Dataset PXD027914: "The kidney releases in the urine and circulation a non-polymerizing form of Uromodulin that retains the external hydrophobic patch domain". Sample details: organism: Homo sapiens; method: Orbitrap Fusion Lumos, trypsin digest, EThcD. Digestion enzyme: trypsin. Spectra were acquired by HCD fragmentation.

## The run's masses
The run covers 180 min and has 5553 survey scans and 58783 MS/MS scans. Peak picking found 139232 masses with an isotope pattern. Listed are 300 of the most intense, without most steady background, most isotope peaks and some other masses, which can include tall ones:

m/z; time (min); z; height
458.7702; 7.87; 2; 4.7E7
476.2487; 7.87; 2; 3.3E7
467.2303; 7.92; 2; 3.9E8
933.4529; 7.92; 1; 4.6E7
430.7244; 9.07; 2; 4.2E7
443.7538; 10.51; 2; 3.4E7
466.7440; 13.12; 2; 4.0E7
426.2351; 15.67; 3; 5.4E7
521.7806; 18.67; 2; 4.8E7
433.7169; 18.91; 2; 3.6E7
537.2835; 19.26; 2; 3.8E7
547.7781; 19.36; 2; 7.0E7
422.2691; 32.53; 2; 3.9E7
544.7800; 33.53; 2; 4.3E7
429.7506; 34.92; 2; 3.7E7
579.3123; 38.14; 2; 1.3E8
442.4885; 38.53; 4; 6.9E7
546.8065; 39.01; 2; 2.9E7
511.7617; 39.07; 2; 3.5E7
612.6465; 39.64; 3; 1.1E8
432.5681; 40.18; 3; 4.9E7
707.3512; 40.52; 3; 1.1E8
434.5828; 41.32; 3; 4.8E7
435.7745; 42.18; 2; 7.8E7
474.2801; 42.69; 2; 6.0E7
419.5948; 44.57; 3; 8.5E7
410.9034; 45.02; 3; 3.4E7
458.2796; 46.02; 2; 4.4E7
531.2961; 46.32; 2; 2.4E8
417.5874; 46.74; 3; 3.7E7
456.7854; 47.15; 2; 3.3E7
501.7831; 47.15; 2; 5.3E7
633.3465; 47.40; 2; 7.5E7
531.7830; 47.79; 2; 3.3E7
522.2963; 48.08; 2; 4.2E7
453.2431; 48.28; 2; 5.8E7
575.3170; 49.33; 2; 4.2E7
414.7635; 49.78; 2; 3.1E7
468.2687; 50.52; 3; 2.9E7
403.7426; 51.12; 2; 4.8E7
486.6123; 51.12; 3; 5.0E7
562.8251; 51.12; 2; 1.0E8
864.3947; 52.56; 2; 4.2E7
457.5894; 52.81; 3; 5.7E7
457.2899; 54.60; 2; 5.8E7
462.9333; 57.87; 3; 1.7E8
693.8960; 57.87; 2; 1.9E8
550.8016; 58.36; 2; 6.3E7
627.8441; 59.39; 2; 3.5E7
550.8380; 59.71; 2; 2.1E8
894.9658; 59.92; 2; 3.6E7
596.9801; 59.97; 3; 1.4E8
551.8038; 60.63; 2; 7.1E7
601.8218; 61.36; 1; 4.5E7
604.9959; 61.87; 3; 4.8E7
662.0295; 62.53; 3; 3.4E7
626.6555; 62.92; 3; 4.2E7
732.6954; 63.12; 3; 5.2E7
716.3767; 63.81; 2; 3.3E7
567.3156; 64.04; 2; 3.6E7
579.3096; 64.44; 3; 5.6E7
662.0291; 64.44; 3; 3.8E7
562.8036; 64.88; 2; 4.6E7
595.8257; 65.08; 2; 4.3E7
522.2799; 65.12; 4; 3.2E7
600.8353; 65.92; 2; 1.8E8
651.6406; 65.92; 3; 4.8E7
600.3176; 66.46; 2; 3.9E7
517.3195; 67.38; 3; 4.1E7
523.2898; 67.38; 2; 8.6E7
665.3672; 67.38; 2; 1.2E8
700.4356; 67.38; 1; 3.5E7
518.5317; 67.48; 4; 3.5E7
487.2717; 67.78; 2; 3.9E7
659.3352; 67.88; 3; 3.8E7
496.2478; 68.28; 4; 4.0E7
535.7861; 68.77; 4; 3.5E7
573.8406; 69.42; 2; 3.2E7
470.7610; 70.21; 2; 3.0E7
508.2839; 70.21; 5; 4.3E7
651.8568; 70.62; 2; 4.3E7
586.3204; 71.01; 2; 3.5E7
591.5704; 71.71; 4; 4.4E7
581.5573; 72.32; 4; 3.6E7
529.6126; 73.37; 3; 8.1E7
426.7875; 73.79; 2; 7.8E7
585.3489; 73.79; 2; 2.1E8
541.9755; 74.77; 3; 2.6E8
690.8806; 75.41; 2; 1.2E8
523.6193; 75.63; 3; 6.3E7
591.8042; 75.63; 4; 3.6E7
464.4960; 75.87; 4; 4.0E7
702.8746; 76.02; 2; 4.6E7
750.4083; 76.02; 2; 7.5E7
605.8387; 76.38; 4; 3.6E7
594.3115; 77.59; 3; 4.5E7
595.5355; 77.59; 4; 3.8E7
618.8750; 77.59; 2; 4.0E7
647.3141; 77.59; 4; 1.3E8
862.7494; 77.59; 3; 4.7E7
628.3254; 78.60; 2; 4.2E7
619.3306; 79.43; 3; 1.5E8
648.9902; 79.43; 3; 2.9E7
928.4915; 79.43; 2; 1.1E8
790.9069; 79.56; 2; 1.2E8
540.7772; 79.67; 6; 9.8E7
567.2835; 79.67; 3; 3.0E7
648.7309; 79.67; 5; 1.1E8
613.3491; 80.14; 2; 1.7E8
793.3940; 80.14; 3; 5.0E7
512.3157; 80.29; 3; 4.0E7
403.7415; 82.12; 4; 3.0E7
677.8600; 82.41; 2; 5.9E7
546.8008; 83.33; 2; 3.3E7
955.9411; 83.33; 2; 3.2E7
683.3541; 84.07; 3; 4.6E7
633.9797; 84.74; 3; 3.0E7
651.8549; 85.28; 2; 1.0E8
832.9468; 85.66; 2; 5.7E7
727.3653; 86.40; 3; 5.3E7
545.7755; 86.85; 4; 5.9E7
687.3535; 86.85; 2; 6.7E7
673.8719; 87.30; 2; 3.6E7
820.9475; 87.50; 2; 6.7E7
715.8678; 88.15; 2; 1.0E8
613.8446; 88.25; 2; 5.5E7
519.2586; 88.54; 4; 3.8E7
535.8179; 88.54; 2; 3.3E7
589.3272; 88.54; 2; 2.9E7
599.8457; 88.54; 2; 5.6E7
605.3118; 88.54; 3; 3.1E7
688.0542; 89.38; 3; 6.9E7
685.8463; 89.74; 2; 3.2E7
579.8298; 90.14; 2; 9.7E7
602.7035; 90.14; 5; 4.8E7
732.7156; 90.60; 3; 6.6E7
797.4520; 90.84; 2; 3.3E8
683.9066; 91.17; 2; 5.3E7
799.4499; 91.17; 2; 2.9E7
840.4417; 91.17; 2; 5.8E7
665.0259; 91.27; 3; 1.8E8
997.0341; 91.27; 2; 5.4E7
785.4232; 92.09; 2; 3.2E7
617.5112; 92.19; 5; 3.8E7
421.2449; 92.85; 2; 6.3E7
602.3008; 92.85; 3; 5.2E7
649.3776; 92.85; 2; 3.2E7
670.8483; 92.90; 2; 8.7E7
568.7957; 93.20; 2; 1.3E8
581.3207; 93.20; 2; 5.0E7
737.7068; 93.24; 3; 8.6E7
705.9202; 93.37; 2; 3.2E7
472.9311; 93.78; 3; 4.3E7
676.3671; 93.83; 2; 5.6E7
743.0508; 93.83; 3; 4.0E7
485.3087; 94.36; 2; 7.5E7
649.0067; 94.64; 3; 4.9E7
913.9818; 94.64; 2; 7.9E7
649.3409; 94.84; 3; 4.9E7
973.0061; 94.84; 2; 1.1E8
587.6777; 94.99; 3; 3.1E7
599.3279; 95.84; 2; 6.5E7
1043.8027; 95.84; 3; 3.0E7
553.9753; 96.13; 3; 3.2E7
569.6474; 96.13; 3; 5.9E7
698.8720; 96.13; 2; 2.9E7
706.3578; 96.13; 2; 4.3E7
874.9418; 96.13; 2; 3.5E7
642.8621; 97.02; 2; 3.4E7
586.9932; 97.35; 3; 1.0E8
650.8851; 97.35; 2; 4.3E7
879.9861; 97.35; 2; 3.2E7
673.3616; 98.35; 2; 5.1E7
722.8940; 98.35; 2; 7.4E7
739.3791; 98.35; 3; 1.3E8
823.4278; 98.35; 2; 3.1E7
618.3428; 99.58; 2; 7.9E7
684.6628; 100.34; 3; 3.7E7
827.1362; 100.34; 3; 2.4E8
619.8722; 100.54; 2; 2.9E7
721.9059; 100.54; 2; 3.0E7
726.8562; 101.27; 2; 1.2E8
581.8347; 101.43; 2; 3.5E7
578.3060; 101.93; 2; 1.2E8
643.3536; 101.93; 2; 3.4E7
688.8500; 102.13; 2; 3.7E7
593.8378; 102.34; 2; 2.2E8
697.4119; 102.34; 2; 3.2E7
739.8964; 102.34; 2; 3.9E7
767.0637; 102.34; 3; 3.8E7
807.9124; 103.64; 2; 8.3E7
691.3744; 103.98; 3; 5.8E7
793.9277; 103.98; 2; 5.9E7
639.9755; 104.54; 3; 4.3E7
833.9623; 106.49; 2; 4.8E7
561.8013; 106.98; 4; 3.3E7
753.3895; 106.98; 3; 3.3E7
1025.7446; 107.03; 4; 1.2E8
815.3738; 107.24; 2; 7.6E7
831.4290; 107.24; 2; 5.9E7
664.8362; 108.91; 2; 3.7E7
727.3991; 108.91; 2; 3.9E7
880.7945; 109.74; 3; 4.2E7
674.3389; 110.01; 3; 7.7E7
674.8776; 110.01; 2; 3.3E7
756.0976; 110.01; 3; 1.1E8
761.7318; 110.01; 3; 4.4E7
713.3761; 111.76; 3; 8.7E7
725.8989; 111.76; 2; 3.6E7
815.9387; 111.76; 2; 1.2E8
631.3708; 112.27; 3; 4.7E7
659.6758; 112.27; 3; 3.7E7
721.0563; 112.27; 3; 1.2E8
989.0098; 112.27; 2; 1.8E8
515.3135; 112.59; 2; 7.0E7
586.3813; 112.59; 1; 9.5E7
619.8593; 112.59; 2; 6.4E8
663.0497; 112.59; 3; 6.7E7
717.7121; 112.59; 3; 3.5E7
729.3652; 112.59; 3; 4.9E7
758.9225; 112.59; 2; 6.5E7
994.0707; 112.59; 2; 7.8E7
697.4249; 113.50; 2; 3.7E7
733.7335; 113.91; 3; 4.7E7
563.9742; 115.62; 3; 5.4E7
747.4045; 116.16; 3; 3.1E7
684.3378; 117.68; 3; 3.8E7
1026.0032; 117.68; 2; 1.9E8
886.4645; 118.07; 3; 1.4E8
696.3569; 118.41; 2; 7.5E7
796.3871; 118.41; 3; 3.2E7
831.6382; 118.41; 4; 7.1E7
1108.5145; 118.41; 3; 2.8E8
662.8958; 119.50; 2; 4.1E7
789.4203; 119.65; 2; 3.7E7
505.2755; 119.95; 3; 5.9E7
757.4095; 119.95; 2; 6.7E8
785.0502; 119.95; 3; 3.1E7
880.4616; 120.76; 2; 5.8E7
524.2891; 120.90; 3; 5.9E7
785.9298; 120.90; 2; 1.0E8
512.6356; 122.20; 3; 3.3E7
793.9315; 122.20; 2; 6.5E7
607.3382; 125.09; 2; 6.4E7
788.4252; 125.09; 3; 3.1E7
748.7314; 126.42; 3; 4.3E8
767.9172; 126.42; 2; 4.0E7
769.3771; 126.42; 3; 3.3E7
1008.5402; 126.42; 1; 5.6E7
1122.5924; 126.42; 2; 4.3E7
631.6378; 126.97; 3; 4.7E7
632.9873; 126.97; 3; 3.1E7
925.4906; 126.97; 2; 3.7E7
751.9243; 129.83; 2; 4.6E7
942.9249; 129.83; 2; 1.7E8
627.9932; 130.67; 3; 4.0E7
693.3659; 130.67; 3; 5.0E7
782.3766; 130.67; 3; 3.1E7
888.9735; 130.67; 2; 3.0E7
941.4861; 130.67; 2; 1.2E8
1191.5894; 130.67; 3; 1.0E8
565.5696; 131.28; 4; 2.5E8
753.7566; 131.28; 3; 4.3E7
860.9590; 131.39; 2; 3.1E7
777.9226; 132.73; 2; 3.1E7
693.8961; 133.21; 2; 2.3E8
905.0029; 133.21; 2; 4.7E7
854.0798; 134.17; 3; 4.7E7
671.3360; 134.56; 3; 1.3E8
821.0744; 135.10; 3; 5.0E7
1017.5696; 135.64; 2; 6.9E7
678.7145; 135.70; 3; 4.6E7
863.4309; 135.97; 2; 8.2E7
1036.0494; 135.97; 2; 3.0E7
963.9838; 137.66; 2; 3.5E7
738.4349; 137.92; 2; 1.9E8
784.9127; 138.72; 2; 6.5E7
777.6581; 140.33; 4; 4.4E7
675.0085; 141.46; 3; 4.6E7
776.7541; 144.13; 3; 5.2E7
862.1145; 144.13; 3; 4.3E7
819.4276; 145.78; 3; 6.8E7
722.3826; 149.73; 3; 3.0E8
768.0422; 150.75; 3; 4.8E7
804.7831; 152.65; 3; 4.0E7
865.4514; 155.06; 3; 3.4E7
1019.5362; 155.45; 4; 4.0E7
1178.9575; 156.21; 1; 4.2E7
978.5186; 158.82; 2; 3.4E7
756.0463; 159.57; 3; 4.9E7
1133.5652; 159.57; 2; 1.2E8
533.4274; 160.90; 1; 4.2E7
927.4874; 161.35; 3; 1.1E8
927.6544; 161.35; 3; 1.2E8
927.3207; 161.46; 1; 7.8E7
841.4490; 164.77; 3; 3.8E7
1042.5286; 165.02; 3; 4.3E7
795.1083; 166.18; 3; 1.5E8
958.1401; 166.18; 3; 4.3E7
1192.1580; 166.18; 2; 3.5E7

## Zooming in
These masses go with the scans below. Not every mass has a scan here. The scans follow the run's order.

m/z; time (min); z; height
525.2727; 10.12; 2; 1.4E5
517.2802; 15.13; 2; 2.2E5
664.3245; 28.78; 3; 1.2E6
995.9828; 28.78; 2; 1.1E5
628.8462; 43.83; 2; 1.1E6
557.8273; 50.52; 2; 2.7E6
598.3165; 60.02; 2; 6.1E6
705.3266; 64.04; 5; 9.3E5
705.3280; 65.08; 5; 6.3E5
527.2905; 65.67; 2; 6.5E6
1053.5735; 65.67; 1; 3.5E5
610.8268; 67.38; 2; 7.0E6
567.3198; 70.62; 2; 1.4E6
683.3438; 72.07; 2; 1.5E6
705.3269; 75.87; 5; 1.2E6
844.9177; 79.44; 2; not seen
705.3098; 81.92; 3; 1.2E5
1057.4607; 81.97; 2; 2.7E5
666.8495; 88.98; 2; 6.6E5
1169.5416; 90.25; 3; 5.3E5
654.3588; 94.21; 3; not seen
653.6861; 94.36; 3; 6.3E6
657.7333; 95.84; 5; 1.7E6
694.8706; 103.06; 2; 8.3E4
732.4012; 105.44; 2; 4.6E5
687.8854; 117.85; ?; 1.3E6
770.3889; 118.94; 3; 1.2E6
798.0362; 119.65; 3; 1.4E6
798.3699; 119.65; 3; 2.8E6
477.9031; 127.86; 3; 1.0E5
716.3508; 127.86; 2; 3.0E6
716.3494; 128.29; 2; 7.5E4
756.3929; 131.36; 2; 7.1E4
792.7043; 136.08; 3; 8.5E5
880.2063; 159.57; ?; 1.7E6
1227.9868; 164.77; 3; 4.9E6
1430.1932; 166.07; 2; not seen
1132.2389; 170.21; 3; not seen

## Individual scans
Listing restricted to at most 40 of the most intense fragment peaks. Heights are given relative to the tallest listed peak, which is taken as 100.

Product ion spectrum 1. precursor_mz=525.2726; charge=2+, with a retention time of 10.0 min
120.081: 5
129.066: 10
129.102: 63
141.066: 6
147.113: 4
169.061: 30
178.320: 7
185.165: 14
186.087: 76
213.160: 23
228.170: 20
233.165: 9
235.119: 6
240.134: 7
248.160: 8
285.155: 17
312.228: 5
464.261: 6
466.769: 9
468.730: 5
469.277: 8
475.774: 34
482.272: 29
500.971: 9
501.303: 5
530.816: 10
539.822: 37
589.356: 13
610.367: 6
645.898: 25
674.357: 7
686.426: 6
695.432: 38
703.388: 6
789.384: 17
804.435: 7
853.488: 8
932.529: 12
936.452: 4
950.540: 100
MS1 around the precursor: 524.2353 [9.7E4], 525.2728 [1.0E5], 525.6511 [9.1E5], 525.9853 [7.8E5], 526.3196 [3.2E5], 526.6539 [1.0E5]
Candidates:
#1 LFDGGEQKR (0.70)
Peak labels:
y7+: 789.384
a2+: 233.165
y6+: 674.357
y8++: 468.730
imm. F: 120.081
y8+: 936.452
Further peaks fit a co-eluting peptide: GQVLVKPGSVKPHTK (3+), giving y1+ 147.113, b2+ 186.087, y2+ 248.160, b3+ 285.155, y4+ 482.272, y5+ 610.367, y8+ 853.488, y9+ 950.540

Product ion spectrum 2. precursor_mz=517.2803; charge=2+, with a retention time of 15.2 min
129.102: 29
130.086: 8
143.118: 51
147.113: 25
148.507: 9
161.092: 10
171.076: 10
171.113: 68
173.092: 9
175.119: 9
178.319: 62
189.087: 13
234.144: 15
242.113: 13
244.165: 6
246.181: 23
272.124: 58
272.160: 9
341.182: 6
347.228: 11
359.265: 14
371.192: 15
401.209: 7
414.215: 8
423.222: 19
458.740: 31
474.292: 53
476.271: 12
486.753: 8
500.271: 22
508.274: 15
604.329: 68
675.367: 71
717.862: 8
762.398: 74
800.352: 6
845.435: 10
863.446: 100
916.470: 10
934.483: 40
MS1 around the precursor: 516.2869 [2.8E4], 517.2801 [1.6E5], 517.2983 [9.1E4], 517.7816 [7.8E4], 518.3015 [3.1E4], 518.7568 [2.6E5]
Candidates:
#1 VATSAGAELSK (0.99)
Peak labels:
y9+: 863.446
y8+: 762.398
y7+: 675.367
b2+: 171.113
y6+: 604.329
a2+: 143.118
y10+: 934.483
y10-H2O++: 458.740
y1-H2O+: 129.102
y1+: 147.113
y9-H2O++: 423.222
prec-H2O++: 508.274
y2+: 234.144
int(GAEL): 371.192
int(TS): 189.087
y4+: 476.271
y3+: 347.228
y10-H2O+: 916.470
y9-H2O+: 845.435
int(TS-CO): 161.092
int(TS-H2O): 171.076
b3+: 272.160
int(AT): 173.092
y1-NH3+: 130.086
b4-H2O+: 341.182
a3+: 244.165

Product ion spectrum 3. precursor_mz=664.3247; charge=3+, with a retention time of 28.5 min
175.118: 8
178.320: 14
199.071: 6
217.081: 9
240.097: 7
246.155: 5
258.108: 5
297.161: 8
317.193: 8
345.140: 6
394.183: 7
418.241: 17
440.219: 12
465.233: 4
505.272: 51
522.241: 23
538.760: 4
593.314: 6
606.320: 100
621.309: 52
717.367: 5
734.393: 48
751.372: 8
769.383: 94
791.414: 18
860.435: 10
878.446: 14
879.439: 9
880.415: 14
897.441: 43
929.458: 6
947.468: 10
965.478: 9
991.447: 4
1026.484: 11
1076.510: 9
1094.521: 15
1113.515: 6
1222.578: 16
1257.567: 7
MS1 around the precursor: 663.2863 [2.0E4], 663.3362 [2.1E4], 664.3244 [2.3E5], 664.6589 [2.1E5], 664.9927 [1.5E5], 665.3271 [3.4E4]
Candidates:
#1 AANHQVIGSSEQYTSTAAR (0.99)
Peak labels:
y6+: 606.320
y7+: 769.383
b6+: 621.309
y5+: 505.272
b7+: 734.393
y8+: 897.441
b5+: 522.241
b8+: 791.414
y4+: 418.241
b12+: 1222.578
b11+: 1094.521
b9+: 878.446
y8-NH3+: 880.415
y8-H2O++: 440.219
y9+: 1026.484
b10-H2O+: 947.468
b9-H2O+: 860.435
int(SE): 217.081
b10+: 965.478
y8-H2O+: 879.439
b11-H2O+: 1076.510
y3+: 317.193
y1+: 175.118
y7-H2O+: 751.372
y12+: 1257.567
b3-NH3+: 240.097
b4+: 394.183
a6+: 593.314
int(SE-H2O): 199.071
int(SEQ): 345.140
y10+: 1113.515
y2+: 246.155
b7-NH3+: 717.367
int(EQ): 258.108
b11-H2O++: 538.760

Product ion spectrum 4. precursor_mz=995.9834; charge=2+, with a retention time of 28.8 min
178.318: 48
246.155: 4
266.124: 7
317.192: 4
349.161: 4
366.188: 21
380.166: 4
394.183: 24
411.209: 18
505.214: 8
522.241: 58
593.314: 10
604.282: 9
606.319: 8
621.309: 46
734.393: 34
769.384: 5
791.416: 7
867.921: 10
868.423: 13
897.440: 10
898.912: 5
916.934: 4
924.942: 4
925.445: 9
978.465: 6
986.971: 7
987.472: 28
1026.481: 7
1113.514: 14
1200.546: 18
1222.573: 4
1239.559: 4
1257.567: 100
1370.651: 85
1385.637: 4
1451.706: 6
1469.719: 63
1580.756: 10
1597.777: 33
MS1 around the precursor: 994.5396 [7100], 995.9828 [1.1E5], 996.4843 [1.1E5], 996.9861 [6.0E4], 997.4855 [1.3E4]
Same neutral mass as scan 3, in a different charge state and at about the same time. Shared peaks include that scan's y2+, y3+, y6+, y7+, y8+, y9+, y10+ and y12+.
Candidates:
#1 AANHQVIGSSEQYTSTAAR (0.99)
Peak labels:
y12+: 1257.567
y13+: 1370.651
y14+: 1469.719
b5+: 522.241
b6+: 621.309
b7+: 734.393
y15+: 1597.777
prec-NH3++: 987.472
b4+: 394.183
a4+: 366.188
y11+: 1200.546
y10+: 1113.514
y16++ isotope: 868.423
y8+: 897.440
a6+: 593.314
y16++: 867.921
y15-NH3+: 1580.756
b6-NH3+: 604.282
y6+: 606.319
b5-NH3+: 505.214
b8+: 791.416
int(HQ): 266.124
prec-H2O++: 986.971
y9+: 1026.481
y14-H2O+: 1451.706
y7+: 769.384
b13+: 1385.637
y3+: 317.192
b12+: 1222.573
y12-H2O+: 1239.559
int(NHQ): 380.166
y17++: 924.942
y2+: 246.155

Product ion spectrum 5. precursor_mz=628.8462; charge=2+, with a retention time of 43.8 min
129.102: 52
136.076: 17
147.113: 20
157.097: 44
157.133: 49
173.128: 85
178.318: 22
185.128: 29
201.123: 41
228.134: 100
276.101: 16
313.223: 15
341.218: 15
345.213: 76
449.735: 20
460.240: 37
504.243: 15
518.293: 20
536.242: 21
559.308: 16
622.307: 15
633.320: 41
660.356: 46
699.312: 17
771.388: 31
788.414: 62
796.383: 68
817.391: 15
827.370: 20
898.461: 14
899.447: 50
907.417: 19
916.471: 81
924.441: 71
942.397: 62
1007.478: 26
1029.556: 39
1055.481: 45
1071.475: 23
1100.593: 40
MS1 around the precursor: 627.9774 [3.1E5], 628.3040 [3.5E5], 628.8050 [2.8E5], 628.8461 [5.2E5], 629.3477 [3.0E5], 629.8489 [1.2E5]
Candidates:
#1 GVALQQTVDPTK (0.99)
Peak labels:
b3+: 228.134
int(TV-CO): 173.128
y8+: 916.471
y3+: 345.213
y7+: 788.414
a2+: 129.102
y8-NH3+: 899.447
y6+: 660.356
b2+: 157.097
int(TV): 201.123
y10+: 1100.593
y9+: 1029.556
y4+: 460.240
y7-NH3+: 771.388
y1+: 147.113
y8-H2O++: 449.735
y5+: 559.308
b4+: 341.218
a4+: 313.223
y8-H2O+: 898.461
Further peaks fit a co-eluting peptide: ALM[+15.9949]QYDETLR (2+), giving b2+ 185.128, y4+ 518.293, y5+ 633.320, y6+ 796.383, y7+ 924.441, y8+ 1071.475

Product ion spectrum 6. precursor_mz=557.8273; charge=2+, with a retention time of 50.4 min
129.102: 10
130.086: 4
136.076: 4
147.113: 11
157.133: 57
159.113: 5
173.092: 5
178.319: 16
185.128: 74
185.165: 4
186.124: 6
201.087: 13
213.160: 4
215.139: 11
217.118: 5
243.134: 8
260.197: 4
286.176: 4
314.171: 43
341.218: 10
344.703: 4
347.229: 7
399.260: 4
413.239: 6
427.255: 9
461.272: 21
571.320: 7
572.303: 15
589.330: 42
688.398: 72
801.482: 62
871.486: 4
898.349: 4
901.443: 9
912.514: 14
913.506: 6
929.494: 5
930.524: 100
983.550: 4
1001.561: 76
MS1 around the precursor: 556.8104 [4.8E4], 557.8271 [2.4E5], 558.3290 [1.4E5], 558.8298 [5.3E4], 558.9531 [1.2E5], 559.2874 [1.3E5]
Candidates:
#1 IAELVQNSIK (0.99)
Peak labels:
y8+: 930.524
y9+: 1001.561
b2+: 185.128
y6+: 688.398
y7+: 801.482
a2+: 157.133
b3+: 314.171
y5+: 589.330
y4+: 461.272
y5-NH3+: 572.303
y8-H2O+: 912.514
int(AE): 201.087
y1+: 147.113
int(EL-CO): 215.139
int(LVQ): 341.218
y1-H2O+: 129.102
b4+: 427.255
int(EL): 243.134
y3+: 347.229
y5-H2O+: 571.320
y8-NH3+: 913.506
int(AELV): 413.239
int(AE-CO): 173.092
int(LV-CO): 185.165
y2+: 260.197
y9-H2O+: 983.550
y1-NH3+: 130.086
a4+: 399.260
int(LV): 213.160
y6++: 344.703
a3+: 286.176

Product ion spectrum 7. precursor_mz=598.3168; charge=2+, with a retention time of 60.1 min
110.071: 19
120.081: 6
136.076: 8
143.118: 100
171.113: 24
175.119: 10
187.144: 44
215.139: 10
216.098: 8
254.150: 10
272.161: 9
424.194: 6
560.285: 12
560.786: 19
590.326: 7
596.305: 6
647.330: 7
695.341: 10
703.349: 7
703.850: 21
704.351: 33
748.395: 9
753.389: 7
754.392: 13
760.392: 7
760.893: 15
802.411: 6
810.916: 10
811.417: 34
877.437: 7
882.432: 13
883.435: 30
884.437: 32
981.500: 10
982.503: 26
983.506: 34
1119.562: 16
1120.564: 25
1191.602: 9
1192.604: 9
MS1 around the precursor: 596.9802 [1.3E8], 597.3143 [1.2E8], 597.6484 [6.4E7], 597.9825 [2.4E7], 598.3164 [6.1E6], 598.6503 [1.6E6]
Candidates:
#1 MGYSLAQIQGK (0.60)
Peak labels:
imm. Y: 136.076

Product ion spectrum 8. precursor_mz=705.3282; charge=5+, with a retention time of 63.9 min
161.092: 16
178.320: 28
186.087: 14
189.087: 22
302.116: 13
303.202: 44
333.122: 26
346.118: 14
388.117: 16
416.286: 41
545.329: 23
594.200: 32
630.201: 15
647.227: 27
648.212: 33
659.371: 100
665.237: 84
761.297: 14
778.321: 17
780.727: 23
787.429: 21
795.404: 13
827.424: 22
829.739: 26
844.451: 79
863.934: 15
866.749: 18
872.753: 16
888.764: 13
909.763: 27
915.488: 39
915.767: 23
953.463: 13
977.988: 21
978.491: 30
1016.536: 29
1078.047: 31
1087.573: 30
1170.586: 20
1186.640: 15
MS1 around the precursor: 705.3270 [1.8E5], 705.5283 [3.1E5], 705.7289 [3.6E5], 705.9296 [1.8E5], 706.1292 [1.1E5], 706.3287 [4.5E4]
Candidates:
#1 TSMC[+57.0215]NALEEM[+15.9949]GQTVEVHHHEVATAGQNEIGVK (0.99)
Peak labels:
y6+: 659.371
b6+: 665.237
y8+: 844.451
y3+: 303.202
y4+: 416.286
y9+: 915.488
b6-NH3+: 648.212
b5+: 594.200
y20++: 1078.047
y11+: 1087.573
y18++ isotope: 978.491
y10+: 1016.536
b6-H2O+: 647.227
int(M[+15.9949]GQ): 333.122
y23+++: 829.739
y22+++: 780.727
y5+: 545.329
y25+++: 915.767
b2+: 189.087
y8-NH3+: 827.424
y18++: 977.988
y7+: 787.429
y22++: 1170.586
b7+: 778.321
y24+++: 872.753
a2+: 161.092
y16++: 863.934
y12+: 1186.640
b7-NH3+: 761.297
int(NA): 186.087
int(C[+57.0215]NA): 346.118
b3-H2O+: 302.116
y15++: 795.404
y26+++: 953.463

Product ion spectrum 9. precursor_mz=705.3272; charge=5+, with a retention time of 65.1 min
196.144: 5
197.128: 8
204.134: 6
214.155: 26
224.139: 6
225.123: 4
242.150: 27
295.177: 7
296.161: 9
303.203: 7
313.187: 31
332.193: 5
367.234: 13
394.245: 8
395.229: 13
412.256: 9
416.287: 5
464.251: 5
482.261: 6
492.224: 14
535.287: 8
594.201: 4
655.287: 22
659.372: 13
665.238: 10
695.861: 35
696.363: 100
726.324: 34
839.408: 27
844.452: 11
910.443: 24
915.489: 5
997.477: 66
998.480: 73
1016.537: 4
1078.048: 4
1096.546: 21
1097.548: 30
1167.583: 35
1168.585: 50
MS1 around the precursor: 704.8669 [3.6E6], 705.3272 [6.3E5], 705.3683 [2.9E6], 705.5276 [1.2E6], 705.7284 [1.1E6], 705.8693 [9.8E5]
Same precursor as scan 8. The peaks in common include that scan's b6+, y3+, y4+, y6+, y8+, y9+, y10+ and y20++.
Candidates:
#1 TSMC[+57.0215]NALEEM[+15.9949]GQTVEVHHHEVATAGQNEIGVK (0.85)
Peak labels:
y6+: 659.372
y8+: 844.452
b6+: 665.238
y11-H2O++: 535.287
y3+: 303.203
y4+: 416.287
y9+: 915.489
b5+: 594.201
y10+: 1016.537
y20++: 1078.048

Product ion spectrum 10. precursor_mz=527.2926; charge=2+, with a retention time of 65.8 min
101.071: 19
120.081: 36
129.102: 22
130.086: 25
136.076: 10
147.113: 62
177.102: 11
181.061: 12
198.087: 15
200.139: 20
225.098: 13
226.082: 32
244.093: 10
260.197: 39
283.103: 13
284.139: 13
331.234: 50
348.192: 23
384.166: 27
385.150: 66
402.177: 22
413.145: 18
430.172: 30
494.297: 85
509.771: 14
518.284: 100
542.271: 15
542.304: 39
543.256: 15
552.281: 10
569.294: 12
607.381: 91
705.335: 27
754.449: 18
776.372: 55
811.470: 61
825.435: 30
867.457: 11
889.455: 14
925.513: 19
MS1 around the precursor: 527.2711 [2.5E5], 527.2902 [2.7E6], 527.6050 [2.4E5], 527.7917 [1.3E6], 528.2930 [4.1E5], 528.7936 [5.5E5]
Candidates:
#1 QNGFLYAIK (0.99)
Peak labels:
prec-H2O++: 518.284
y5+: 607.381
y4+: 494.297
y1+: 147.113
y7+: 811.470
b7-H2O+: 776.372
y3+: 331.234
y2+: 260.197
imm. F: 120.081
b2-NH3+: 226.082
b4-NH3+: 430.172
b6-H2O+: 705.335
y1-NH3+: 130.086
int(LYA): 348.192
y1-H2O+: 129.102
a1+: 101.071
y8+: 925.513
y6+: 754.449
b5-NH3+: 543.256
b5-H2O+: 542.271
b8-H2O+: 889.455
b2-H2O+: 225.098
b3-NH3+: 283.103
imm. Y: 136.076

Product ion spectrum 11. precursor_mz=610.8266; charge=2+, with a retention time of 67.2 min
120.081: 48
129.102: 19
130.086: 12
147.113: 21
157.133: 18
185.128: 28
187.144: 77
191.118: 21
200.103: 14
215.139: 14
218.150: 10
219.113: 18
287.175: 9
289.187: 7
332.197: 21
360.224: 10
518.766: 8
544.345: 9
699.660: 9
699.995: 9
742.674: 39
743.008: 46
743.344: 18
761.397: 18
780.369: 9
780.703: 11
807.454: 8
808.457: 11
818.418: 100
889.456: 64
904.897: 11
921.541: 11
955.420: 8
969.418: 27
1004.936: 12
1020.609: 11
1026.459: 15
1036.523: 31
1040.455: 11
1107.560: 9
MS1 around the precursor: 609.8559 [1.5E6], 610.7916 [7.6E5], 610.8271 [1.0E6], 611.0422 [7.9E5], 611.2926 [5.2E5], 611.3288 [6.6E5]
Candidates:
#1 LAFAGGC[+57.0215]ALNVK (0.50)
#2 IAFAGGC[+57.0215]ALNVK (0.50)
These differ only by I and L, which have the same mass.
Peak labels (top candidate):
y8+: 818.418
y9+: 889.456
imm. F: 120.081
y10+: 1036.523
b2+: 185.128
b3+: 332.197
y1+: 147.113
int(AF-CO): 191.118
y1-H2O+: 129.102
y7+: 761.397
a2+: 157.133
int(AF): 219.113
y1-NH3+: 130.086
y3+: 360.224
y11+: 1107.560
y5+: 544.345
y10++: 518.766

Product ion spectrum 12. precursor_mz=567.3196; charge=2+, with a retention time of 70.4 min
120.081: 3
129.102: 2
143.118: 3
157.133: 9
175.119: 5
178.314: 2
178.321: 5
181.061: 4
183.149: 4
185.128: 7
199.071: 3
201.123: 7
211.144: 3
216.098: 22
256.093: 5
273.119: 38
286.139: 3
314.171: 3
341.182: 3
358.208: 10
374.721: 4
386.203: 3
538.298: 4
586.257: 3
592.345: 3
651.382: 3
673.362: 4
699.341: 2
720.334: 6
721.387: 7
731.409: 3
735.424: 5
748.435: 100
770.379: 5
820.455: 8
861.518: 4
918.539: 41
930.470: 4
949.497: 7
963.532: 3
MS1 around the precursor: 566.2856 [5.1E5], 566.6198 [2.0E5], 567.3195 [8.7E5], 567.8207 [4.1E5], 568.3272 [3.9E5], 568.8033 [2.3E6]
Candidates:
#1 SQGLPLYSIR (0.99)
Peak labels:
y6+: 748.435
y8+: 918.539
b3+: 273.119
b2+: 216.098
y3-NH3+: 358.208
int(SI): 201.123
y1+: 175.119
b3-NH3+: 256.093
y4+: 538.298
int(LP-CO): 183.149
y6++: 374.721
y7+: 861.518
b4+: 386.203
int(LP): 211.144
y5+: 651.382
y6-NH3+: 731.409
b2-NH3+: 199.071
Further peaks fit a co-eluting peptide: QRGEDIAPLMADVER (3+), giving b5+ 586.257, b6+ 699.341, y6+ 720.334, b7+ 770.379, y8+ 930.470

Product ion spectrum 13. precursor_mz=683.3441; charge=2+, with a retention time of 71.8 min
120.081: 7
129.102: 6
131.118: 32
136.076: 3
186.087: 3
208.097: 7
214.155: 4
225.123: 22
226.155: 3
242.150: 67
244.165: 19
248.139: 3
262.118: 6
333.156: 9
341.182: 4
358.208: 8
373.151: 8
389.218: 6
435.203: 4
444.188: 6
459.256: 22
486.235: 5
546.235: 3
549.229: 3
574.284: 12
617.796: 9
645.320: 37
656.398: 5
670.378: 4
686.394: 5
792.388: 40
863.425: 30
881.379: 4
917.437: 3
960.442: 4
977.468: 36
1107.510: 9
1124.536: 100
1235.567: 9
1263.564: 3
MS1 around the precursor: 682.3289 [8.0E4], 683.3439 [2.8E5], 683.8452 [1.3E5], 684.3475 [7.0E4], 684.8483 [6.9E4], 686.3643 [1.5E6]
Candidates:
#1 LQFNAFADTNPK (0.99)
Peak labels:
y10+: 1124.536
b2+: 242.150
y6+: 645.320
y9+: 977.468
y8+: 863.425
y4+: 459.256
b2-NH3+: 225.123
y2+: 244.165
y5+: 574.284
y10-NH3+: 1107.510
y11-H2O++: 617.796
int(FNA): 333.156
y11-NH3+: 1235.567
y3+: 358.208
imm. F: 120.081
b3+: 389.218
int(FN): 262.118
y1-H2O+: 129.102
b4-NH3+: 486.235
y3-NH3+: 341.182
a2+: 214.155
y9-NH3+: 960.442
y2-H2O+: 226.155
int(NA): 186.087

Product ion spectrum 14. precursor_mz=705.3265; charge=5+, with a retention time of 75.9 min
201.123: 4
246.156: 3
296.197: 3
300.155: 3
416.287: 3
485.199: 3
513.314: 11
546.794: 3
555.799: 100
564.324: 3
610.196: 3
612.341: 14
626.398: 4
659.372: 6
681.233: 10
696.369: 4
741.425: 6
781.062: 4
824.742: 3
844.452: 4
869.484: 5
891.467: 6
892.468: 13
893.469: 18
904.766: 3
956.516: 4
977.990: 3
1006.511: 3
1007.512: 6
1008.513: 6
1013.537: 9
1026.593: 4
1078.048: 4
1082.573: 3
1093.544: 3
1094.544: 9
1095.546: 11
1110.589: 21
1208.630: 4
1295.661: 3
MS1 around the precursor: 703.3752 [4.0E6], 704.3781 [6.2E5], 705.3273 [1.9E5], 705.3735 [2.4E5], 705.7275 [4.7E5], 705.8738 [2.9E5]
Same precursor as scan 9, but 11 min later. A modification may sit on another residue here, which would move the fragments between the two sites. Recurring here: that scan's y4+, y6+, y8+ and y20++.
Candidates:
#1 TSM[+15.9949]C[+57.0215]NALEEMGQTVEVHHHEVATAGQNEIGVK (0.60)
Peak labels:
b6+: 681.233
y6+: 659.372
y8+: 844.452
y20++: 1078.048
b5+: 610.196
y18++: 977.990
y4+: 416.287

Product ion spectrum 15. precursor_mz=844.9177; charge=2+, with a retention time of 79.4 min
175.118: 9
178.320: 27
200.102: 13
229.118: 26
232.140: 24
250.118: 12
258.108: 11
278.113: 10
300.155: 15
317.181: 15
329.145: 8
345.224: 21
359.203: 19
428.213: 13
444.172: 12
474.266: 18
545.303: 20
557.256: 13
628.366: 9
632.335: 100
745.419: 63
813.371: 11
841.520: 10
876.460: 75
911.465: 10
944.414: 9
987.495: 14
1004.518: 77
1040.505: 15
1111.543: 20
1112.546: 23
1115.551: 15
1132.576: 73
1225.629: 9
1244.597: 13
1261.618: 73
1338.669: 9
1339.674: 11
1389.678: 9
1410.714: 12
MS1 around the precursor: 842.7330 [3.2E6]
Candidates:
#1 IDAQEQQMISAEIGR (0.99)
Peak labels:
y6+: 632.335
y9+: 1004.518
y8+: 876.460
y11+: 1261.618
y10+: 1132.576
y7+: 745.419
b2+: 229.118
y2+: 232.140
y3+: 345.224
y5+: 545.303
y4+: 474.266
y10-NH3+: 1115.551
b3+: 300.155
y9-NH3+: 987.495
b5+: 557.256
int(AQ): 200.102
b4+: 428.213
y11-NH3+: 1244.597
int(DAQE): 444.172
b7+: 813.371
int(QE): 258.108
b8+: 944.414
y12+: 1389.678
y1+: 175.118
int(AQE): 329.145

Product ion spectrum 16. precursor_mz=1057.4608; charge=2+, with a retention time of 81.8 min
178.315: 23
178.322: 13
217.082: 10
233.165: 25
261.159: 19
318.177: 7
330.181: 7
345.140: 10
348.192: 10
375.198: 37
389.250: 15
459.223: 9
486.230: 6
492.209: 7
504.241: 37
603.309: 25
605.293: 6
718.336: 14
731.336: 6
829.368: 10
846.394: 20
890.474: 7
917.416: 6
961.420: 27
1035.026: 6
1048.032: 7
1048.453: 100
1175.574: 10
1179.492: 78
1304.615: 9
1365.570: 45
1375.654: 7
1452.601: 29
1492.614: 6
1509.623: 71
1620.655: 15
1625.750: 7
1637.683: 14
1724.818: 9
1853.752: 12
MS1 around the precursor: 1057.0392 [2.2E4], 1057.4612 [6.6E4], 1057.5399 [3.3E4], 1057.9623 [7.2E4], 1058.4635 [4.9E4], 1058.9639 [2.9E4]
Candidates:
#1 IFSEQGSWMSDQDVEGGNK (0.99)
Peak labels:
y10+: 1048.453
y11+: 1179.492
y14+: 1509.623
y12+: 1365.570
y4+: 375.198
y5+: 504.241
y13+: 1452.601
y9+: 961.420
y6+: 603.309
a2+: 233.165
y8+: 846.394
b2+: 261.159
y15-NH3+: 1620.655
y7+: 718.336
y15+: 1637.683
b17+: 1853.752
int(SEQ): 345.140
y8-NH3+: 829.368
b3+: 348.192
int(SE): 217.082
b4-H2O+: 459.223
y3+: 318.177
int(FSEQ): 492.209
b3-H2O+: 330.181
y5-H2O+: 486.230
b8-H2O+: 917.416
b7-H2O+: 731.336
b5+: 605.293

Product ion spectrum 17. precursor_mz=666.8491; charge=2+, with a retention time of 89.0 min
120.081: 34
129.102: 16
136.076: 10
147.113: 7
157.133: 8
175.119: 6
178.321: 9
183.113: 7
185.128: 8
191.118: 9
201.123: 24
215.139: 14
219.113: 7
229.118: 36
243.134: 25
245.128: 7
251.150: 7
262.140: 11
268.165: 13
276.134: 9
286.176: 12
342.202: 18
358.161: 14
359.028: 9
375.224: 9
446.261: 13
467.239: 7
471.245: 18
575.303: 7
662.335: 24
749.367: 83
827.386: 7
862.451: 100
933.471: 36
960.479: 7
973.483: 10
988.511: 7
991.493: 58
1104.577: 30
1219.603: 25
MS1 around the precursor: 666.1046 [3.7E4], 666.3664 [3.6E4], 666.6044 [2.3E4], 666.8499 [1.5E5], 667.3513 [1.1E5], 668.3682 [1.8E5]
Candidates:
#1 LDLELSSEALDK (0.99)
Peak labels:
y8+: 862.451
y7+: 749.367
y9+: 991.493
b2+: 229.118
y10+: 1104.577
y11+: 1219.603
int(LE): 243.134
a2+: 201.123
y6+: 662.335
b3+: 342.202
b4+: 471.245
y1-H2O+: 129.102
int(LE-CO): 215.139
int(DLE): 358.161
y4+: 446.261
y2+: 262.140
y9-H2O+: 973.483
y3+: 375.224
int(AL): 185.128
int(AL-CO): 157.133
y1+: 147.113
y5+: 575.303

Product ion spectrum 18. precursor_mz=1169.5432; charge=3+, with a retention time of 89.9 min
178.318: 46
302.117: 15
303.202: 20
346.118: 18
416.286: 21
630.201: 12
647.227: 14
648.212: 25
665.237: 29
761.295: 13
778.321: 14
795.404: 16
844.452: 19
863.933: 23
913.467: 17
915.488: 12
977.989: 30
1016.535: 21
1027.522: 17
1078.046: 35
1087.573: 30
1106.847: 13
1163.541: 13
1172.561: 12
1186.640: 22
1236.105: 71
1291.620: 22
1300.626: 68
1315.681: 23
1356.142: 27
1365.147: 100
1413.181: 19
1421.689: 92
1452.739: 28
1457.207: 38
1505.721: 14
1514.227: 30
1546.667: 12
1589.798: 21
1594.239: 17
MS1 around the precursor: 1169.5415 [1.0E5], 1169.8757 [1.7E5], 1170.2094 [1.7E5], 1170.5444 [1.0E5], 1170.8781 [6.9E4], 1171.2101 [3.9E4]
Against scan 9, the neutral mass is about 15.99 Da lighter. The peaks in common include that scan's b6+, y3+, y4+, y8+, y9+, y10+ and y20++.
Candidates:
#1 TSMC[+57.0215]NALEEMGQTVEVHHHEVATAGQNEIGVK (0.90)
#2 TAM[+15.9949]C[+57.0215]NALEEMGQTVEVHHHEVATAGQNEIGVK (0.10)
More than one sequence is compatible with the scan.
Peak labels (top candidate):
y25++: 1365.147
y26++: 1421.689
y23++: 1236.105
y24++: 1300.626
y27++: 1457.207
y20++: 1078.046
y18++: 977.989
y28++: 1514.227
y11+: 1087.573
b6+: 665.237
y14+: 1452.739
y25-H2O++: 1356.142
b6-NH3+: 648.212
y16++: 863.933
y13+: 1315.681
y12+: 1186.640
y24-H2O++: 1291.620
y10+: 1016.535
y4+: 416.286
y15+: 1589.798
y3+: 303.202
y26-NH3++: 1413.181
y8+: 844.452
int(C[+57.0215]NA): 346.118
y19++: 1027.522
y29++: 1594.239
y17++: 913.467
y15++: 795.404
b3-H2O+: 302.117
b7+: 778.321
b6-H2O+: 647.227
y28-NH3++: 1505.721
prec-H2O+++: 1163.541
b7-NH3+: 761.295
y30+++: 1106.847
y9+: 915.488

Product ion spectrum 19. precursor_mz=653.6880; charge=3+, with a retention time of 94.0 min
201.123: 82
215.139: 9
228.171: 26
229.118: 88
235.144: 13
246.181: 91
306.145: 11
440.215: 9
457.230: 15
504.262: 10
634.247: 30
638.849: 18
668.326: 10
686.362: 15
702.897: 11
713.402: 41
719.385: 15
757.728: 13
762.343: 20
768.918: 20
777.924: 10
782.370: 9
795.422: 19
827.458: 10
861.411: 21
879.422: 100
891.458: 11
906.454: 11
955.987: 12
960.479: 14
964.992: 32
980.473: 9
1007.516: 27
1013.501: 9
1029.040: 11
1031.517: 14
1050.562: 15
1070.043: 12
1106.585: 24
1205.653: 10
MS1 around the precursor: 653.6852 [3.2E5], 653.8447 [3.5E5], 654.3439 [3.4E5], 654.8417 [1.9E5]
Candidates:
#1 AAYVEPVDDKALLENAIK (0.60)
Peak labels:
y13++: 713.402
y14-H2O++: 768.918
b3+: 306.145
y15++: 827.458
y14++: 777.924
Further peaks fit a co-eluting peptide: VELDVKFDFDKAVVKPNSYGDVK (4+), giving b2+ 229.118, y2+ 246.181, b4+ 457.230, y6+ 668.326, y7+ 782.370, y8+ 879.422, y9+ 1007.516, y10+ 1106.585, y11+ 1205.653

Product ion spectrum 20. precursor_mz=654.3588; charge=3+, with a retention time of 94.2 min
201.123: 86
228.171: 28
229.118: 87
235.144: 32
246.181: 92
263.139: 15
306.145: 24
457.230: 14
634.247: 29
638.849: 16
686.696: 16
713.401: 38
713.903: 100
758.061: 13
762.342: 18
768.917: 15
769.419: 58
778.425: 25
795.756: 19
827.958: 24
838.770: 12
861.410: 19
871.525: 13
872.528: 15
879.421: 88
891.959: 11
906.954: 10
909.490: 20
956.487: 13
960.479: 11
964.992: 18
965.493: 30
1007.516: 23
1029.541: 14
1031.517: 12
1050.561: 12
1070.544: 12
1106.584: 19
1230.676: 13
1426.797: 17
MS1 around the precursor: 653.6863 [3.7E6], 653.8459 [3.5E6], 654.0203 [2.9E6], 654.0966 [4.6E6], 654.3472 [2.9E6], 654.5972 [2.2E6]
Candidates:
#1 AAYVEPVDDKALLENAIK with an M+2 precursor (0.55)
#2 AAYVEPVDDKALLEN[+0.9840]AIK with an M+1 precursor (0.05)
The extra dalton could be deamidation or an isotope peak.
Peak labels (top candidate):
y13++ isotope: 713.903
y14-NH3++: 769.419
y13++: 713.401
b3+: 306.145
y8+ isotope: 872.528
y14-H2O++: 768.917
y8+: 871.525

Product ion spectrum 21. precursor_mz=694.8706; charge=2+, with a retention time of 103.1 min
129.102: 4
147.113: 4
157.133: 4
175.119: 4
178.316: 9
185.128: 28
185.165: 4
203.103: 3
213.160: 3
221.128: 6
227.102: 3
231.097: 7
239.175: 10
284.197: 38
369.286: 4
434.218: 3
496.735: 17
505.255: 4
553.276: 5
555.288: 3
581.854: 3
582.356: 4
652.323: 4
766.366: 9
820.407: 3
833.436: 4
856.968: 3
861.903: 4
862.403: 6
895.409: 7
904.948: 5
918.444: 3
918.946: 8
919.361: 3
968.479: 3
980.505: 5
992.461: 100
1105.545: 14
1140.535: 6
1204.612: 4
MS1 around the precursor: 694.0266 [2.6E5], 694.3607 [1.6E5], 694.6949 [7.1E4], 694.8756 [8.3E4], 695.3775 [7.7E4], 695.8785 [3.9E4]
Candidates:
#1 LAVLPENFAAMGR (0.99)
Peak labels:
y9+: 992.461
b3+: 284.197
b2+: 185.128
y9++: 496.735
y10+: 1105.545
y7+: 766.366
y8+: 895.409
y10++: 553.276
a2+: 157.133
y11+: 1204.612
y5+: 505.255
int(VL-CO): 185.165
y6+: 652.323
y1+: 175.119
int(PE): 227.102
y4+: 434.218
int(VL): 213.160

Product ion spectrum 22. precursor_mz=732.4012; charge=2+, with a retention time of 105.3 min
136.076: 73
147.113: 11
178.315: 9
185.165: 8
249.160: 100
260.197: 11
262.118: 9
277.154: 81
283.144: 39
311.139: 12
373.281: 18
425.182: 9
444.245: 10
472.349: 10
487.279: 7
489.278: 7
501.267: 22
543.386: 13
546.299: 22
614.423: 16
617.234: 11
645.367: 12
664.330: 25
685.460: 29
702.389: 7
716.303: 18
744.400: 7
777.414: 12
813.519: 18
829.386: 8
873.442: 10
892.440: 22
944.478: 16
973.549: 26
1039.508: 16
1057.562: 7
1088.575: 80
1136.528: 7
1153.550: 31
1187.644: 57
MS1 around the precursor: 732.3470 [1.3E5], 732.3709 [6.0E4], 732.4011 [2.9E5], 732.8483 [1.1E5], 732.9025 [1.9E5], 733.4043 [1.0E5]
Candidates:
#1 YLVDC[+57.0215]QAAAVLLK (0.99)
Peak labels:
a2+: 249.160
b2+: 277.154
y10+: 1088.575
imm. Y: 136.076
y11+: 1187.644
y7+: 685.460
y9+: 973.549
y8+: 813.519
y3+: 373.281
y6+: 614.423
y5+: 543.386
y1+: 147.113
y2+: 260.197
y4+: 472.349
y9++: 487.279
Further peaks fit a co-eluting peptide: MGFALAEAAVEAGAR (2+), giving y8+ 744.400, y9+ 873.442, y10+ 944.478, y11+ 1057.562

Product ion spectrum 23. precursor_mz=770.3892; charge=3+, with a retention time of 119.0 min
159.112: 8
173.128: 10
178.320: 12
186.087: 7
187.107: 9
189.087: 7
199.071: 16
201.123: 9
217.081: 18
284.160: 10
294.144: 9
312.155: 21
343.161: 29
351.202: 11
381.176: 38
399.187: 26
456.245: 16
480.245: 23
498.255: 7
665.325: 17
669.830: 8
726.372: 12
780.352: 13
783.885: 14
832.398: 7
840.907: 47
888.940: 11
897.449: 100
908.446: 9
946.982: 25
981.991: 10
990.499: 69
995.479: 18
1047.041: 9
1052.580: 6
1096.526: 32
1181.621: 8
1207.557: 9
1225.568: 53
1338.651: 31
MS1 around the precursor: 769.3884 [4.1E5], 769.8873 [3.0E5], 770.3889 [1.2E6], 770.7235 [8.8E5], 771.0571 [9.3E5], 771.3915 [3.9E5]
Candidates:
#1 ESISVLNDLIETSKDGQEGFK (0.99)
Peak labels:
y16++: 897.449
y18++: 990.499
y11+: 1225.568
y15++: 840.907
y10+: 1096.526
y12+: 1338.651
int(LND): 343.161
b4-H2O+: 399.187
y17++: 946.982
y4+: 480.245
b3-H2O+: 312.155
b2+: 217.081
y9+: 995.479
y6+: 665.325
int(LNDL): 456.245
b2-H2O+: 199.071
y14++: 783.885
y7+: 780.352
y13++: 726.372
y3+: 351.202
y16-NH3++: 888.940
int(SI-CO): 173.128
y18-NH3++: 981.991
int(SV): 187.107
y19++: 1047.041
int(SI): 201.123
y11-H2O+: 1207.557
y8+: 908.446
y12++: 669.830
int(SV-CO): 159.112
int(GQ): 186.087
a2+: 189.087
b5-H2O+: 498.255
y15-NH3++: 832.398

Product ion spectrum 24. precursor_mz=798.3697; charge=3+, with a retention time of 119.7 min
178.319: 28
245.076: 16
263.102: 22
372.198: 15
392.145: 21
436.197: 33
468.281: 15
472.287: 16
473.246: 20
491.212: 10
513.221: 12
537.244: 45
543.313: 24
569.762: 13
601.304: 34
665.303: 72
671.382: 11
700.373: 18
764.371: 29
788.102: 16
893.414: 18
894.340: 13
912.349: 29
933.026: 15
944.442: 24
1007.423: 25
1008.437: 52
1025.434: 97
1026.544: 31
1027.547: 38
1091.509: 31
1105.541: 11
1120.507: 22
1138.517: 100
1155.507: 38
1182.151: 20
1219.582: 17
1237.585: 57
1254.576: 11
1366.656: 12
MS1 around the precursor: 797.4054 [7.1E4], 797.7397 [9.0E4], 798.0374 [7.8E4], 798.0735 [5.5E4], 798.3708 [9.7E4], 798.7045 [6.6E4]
Candidates:
#1 ELC[+57.0215]DAHDALLVFDEVQTGM[+15.9949]GR with an M+1 precursor (0.99)
Peak labels:
b10+: 1138.517
b9+: 1025.434
y6+: 665.303
b11+: 1237.585
y9+: 1008.437
y5+: 537.244
y10+: 1155.507
y6-CH4SO+: 601.304
y4+: 436.197
y10-CH4SO+: 1091.509
b8+: 912.349
y7+: 764.371
b9-H2O+: 1007.423
y9-CH4SO+: 944.442
int(FD): 263.102
b10-H2O+: 1120.507
int(FDE): 392.145
y5-CH4SO+: 473.246
y7-CH4SO+: 700.373
y8+: 893.414
b11-H2O+: 1219.582
int(DE): 245.076
y4-CH4SO+: 372.198
b8-H2O+: 894.340
b10++: 569.762
b9++: 513.221
y11+: 1254.576
int(VFDE): 491.212

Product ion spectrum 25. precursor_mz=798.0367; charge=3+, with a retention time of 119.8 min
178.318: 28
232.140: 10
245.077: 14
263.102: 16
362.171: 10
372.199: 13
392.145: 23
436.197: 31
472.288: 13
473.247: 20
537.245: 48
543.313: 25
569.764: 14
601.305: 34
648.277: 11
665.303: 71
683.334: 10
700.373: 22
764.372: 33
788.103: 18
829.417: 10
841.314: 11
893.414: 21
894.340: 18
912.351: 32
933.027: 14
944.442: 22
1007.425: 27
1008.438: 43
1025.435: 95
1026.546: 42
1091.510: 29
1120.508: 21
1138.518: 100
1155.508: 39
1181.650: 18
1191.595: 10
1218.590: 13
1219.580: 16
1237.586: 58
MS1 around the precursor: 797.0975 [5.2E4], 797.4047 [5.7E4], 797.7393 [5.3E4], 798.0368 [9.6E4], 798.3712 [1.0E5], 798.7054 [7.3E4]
Candidates:
#1 ELC[+57.0215]DAHDALLVFDEVQTGM[+15.9949]GR (0.99)
Peak labels:
b10+: 1138.518
b9+: 1025.435
y6+: 665.303
b11+: 1237.586
y5+: 537.245
y9+: 1008.438
y10+: 1155.508
y6-CH4SO+: 601.305
y7+: 764.372
b8+: 912.351
y4+: 436.197
y10-CH4SO+: 1091.510
b9-H2O+: 1007.425
int(FDE): 392.145
y9-CH4SO+: 944.442
y7-CH4SO+: 700.373
b10-H2O+: 1120.508
y8+: 893.414
y5-CH4SO+: 473.247
b8-H2O+: 894.340
b11-H2O+: 1219.580
int(FD): 263.102
int(DE): 245.077
b10++: 569.764
y4-CH4SO+: 372.199
b7+: 841.314
y6-NH3+: 648.277
y8-CH4SO+: 829.417
int(VFD): 362.171
y2+: 232.140

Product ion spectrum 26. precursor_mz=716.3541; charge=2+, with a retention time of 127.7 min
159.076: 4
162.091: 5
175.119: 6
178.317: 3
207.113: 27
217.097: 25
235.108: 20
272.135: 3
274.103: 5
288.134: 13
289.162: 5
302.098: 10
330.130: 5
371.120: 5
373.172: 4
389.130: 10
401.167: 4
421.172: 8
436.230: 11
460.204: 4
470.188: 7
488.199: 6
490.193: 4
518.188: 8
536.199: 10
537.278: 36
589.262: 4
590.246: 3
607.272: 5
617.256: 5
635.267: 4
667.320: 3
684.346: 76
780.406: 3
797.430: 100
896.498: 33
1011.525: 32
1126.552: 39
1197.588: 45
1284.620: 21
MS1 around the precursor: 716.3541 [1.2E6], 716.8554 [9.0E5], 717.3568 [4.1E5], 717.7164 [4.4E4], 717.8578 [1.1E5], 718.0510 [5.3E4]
Candidates:
#1 FSADDVLFTFNR (0.90)
Peak labels:
y6+: 797.430
y5+: 684.346
y10+: 1197.588
y9+: 1126.552
y4+: 537.278
y7+: 896.498
y8+: 1011.525
a2+: 207.113
b2-H2O+: 217.097
y11+: 1284.620
b2+: 235.108
b3-H2O+: 288.134
y3+: 436.230
int(SADD): 389.130
b5+: 536.199
int(ADD): 302.098
b4+: 421.172
b5-H2O+: 518.188
y1+: 175.119
a6+: 607.272
int(SAD): 274.103
y2+: 289.162
b6-H2O+: 617.256
int(DDV): 330.130
b6+: 635.267
int(SA): 159.076
int(ADDV): 401.167
y6-NH3+: 780.406
y5-NH3+: 667.320
y2-NH3+: 272.135

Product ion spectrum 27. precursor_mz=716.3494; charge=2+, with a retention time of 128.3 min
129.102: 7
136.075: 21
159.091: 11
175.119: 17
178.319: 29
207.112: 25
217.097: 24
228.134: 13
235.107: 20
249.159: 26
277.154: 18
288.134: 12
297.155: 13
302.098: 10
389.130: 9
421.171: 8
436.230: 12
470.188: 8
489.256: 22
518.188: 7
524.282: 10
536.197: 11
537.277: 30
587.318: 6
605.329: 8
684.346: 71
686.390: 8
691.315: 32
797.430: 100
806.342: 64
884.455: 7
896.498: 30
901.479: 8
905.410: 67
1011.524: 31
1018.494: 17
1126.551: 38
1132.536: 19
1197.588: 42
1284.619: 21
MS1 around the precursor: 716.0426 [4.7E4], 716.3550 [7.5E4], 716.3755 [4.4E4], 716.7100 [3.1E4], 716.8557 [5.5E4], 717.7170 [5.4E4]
Same precursor as scan 26. The peaks in common include scan 26's y4+, y5+, y6+, y7+, y8+, y9+, y10+ and y11+.
Candidates:
#1 FSADDVLFTFNR (0.99)
Peak labels:
y6+: 797.430
y5+: 684.346
y10+: 1197.588
y9+: 1126.551
y8+: 1011.524
y4+: 537.277
y7+: 896.498
a2+: 207.112
b2-H2O+: 217.097
y11+: 1284.619
b2+: 235.107
y1+: 175.119
y3+: 436.230
b3-H2O+: 288.134
b5+: 536.197
int(ADD): 302.098
int(SADD): 389.130
b4+: 421.171
b5-H2O+: 518.188

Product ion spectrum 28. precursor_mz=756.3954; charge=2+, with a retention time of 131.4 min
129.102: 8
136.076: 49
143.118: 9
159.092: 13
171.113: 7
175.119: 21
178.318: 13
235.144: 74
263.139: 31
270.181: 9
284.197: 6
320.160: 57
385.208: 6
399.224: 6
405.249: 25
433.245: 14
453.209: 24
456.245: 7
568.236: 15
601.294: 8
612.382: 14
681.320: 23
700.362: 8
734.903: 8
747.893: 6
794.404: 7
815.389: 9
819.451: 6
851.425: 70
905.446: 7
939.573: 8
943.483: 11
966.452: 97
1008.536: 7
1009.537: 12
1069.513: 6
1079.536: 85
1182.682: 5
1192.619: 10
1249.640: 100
Candidates:
#1 YVGLIDGLIDYDR (0.90)
Peak labels:
y11+: 1249.640
y8+: 966.452
y9+: 1079.536
a2+: 235.144
y7+: 851.425
b3+: 320.160
imm. Y: 136.076
b2+: 263.139
a4+: 405.249
y3+: 453.209
y5+: 681.320
y1+: 175.119
y4+: 568.236
b4+: 433.245
y10+: 1192.619
int(VGL): 270.181
int(GL-CO): 143.118
b7-H2O+: 700.362
int(GL): 171.113
y6+: 794.404
int(GLI): 284.197
int(GLID): 399.224

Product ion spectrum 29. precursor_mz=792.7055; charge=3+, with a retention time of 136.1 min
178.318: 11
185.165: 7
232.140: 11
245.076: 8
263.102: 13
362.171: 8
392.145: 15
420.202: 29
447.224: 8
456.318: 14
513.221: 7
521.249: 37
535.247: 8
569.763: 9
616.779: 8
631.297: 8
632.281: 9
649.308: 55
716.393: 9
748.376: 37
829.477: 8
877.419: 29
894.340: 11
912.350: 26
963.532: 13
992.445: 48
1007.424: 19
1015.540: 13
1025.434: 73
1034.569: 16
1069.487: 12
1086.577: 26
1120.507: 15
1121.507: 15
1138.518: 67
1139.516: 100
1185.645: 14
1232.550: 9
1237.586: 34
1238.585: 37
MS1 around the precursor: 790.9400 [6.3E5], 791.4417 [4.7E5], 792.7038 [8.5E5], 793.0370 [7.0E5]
Compared with scan 25, the neutral mass is about 15.99 Da lighter. Recurring here: scan 25's b8+, b9+, b10+, b10++, b11+ and y2+. Moved by the same mass: scan 25's y4+ to 420.202, y5+ to 521.249, y6+ to 649.308, y7+ to 748.376, y8+ to 877.419.
Candidates:
#1 ELC[+57.0215]DAHDALLVFDEVQTGMGR (0.99)
Peak labels:
y10+: 1139.516
b9+: 1025.434
b10+: 1138.518
y6+: 649.308
y9+: 992.445
y11+: 1238.585
y5+: 521.249
y7+: 748.376
b11+: 1237.586
y8+: 877.419
y4+: 420.202
b8+: 912.350
b9-H2O+: 1007.424
y10-H2O+: 1121.507
int(FDE): 392.145
b10-H2O+: 1120.507
int(FD): 263.102
y2+: 232.140
b8-H2O+: 894.340
y6-NH3+: 632.281
b10++: 569.763
int(DE): 245.076
int(VFD): 362.171
y6-H2O+: 631.297
b9++: 513.221

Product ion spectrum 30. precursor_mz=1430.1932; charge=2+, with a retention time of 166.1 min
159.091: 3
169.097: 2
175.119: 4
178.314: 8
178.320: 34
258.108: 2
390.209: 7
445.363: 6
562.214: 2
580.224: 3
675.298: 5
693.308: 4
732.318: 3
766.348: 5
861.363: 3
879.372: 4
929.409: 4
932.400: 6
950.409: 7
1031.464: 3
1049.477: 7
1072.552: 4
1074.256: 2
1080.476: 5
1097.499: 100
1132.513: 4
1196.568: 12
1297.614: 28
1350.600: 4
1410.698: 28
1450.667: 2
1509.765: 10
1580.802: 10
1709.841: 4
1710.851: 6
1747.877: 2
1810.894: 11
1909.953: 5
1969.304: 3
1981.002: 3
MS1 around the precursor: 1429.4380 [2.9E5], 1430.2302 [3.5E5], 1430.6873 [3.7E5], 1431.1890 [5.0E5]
Candidates:
#1 TAEDYLGEAVTEAVITVPAYFNDSQR (0.99)
Peak labels:
y9+: 1097.499
y11+: 1297.614
y12+: 1410.698
y10+: 1196.568
y16+: 1810.894
y13+: 1509.765
y14+: 1580.802
b10+: 1049.477
y3+: 390.209
b9+: 950.409
b9-H2O+: 932.400
y15+ isotope: 1710.851
b6-H2O+: 675.298
y17+: 1909.953
y9-NH3+: 1080.476
y6+: 766.348
b11-H2O+: 1132.513
b13+: 1350.600
y15+: 1709.841
y1+: 175.119
b6+: 693.308
b8+: 879.372
y7+: 929.409
b10-H2O+: 1031.464
b7-H2O+: 732.318
y18+: 1981.002
b8-H2O+: 861.363
b5+: 580.224
b5-H2O+: 562.214
int(PA): 169.097
int(GEA): 258.108

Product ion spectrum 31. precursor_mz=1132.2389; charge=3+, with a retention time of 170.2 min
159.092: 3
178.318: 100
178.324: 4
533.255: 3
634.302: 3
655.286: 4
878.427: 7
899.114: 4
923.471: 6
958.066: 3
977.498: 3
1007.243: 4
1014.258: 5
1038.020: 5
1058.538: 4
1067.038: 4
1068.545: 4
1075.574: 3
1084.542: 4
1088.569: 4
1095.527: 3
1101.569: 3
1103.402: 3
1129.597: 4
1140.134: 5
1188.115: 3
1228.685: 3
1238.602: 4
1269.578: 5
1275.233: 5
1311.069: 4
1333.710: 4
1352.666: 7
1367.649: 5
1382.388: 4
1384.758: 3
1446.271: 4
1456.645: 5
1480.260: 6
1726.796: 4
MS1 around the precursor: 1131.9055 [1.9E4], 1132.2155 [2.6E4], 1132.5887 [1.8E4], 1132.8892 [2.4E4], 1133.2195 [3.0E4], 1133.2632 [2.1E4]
Candidates: unidentified

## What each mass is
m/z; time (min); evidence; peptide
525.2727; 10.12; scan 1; LFDGGEQKR (uncertain)
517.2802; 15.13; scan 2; VATSAGAELSK
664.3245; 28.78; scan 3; AANHQVIGSSEQYTSTAAR
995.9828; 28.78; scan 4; AANHQVIGSSEQYTSTAAR
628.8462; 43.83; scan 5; GVALQQTVDPTK
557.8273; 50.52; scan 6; IAELVQNSIK
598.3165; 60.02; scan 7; MGYSLAQIQGK (uncertain)
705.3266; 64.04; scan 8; TSMC[+57.0215]NALEEM[+15.9949]GQTVEVHHHEVATAGQNEIGVK
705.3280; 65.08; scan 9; TSMC[+57.0215]NALEEM[+15.9949]GQTVEVHHHEVATAGQNEIGVK
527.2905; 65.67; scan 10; QNGFLYAIK
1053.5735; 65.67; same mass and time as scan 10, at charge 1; QNGFLYAIK
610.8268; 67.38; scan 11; LAFAGGC[+57.0215]ALNVK (I or L uncertain)
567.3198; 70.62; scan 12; SQGLPLYSIR
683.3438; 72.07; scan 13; LQFNAFADTNPK
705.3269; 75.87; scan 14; TSM[+15.9949]C[+57.0215]NALEEMGQTVEVHHHEVATAGQNEIGVK (uncertain)
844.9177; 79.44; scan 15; IDAQEQQMISAEIGR
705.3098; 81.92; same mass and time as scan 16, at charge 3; IFSEQGSWMSDQDVEGGNK
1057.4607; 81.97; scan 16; IFSEQGSWMSDQDVEGGNK
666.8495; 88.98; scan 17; LDLELSSEALDK
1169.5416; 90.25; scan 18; TSMC[+57.0215]NALEEMGQTVEVHHHEVATAGQNEIGVK
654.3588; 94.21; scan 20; AAYVEPVDDKALLENAIK with an M+2 precursor (uncertain)
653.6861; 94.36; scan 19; AAYVEPVDDKALLENAIK (uncertain)
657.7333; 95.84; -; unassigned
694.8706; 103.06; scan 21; LAVLPENFAAMGR
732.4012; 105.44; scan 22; YLVDC[+57.0215]QAAAVLLK
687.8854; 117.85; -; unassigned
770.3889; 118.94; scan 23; ESISVLNDLIETSKDGQEGFK
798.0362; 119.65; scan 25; ELC[+57.0215]DAHDALLVFDEVQTGM[+15.9949]GR
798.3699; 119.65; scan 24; ELC[+57.0215]DAHDALLVFDEVQTGM[+15.9949]GR with an M+1 precursor
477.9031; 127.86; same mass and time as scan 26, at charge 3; FSADDVLFTFNR
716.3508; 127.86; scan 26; FSADDVLFTFNR
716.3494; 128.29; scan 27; FSADDVLFTFNR
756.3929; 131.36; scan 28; YVGLIDGLIDYDR
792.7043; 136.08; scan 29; ELC[+57.0215]DAHDALLVFDEVQTGMGR
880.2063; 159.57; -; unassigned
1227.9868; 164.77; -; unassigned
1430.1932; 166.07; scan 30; TAEDYLGEAVTEAVITVPAYFNDSQR
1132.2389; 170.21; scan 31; unassigned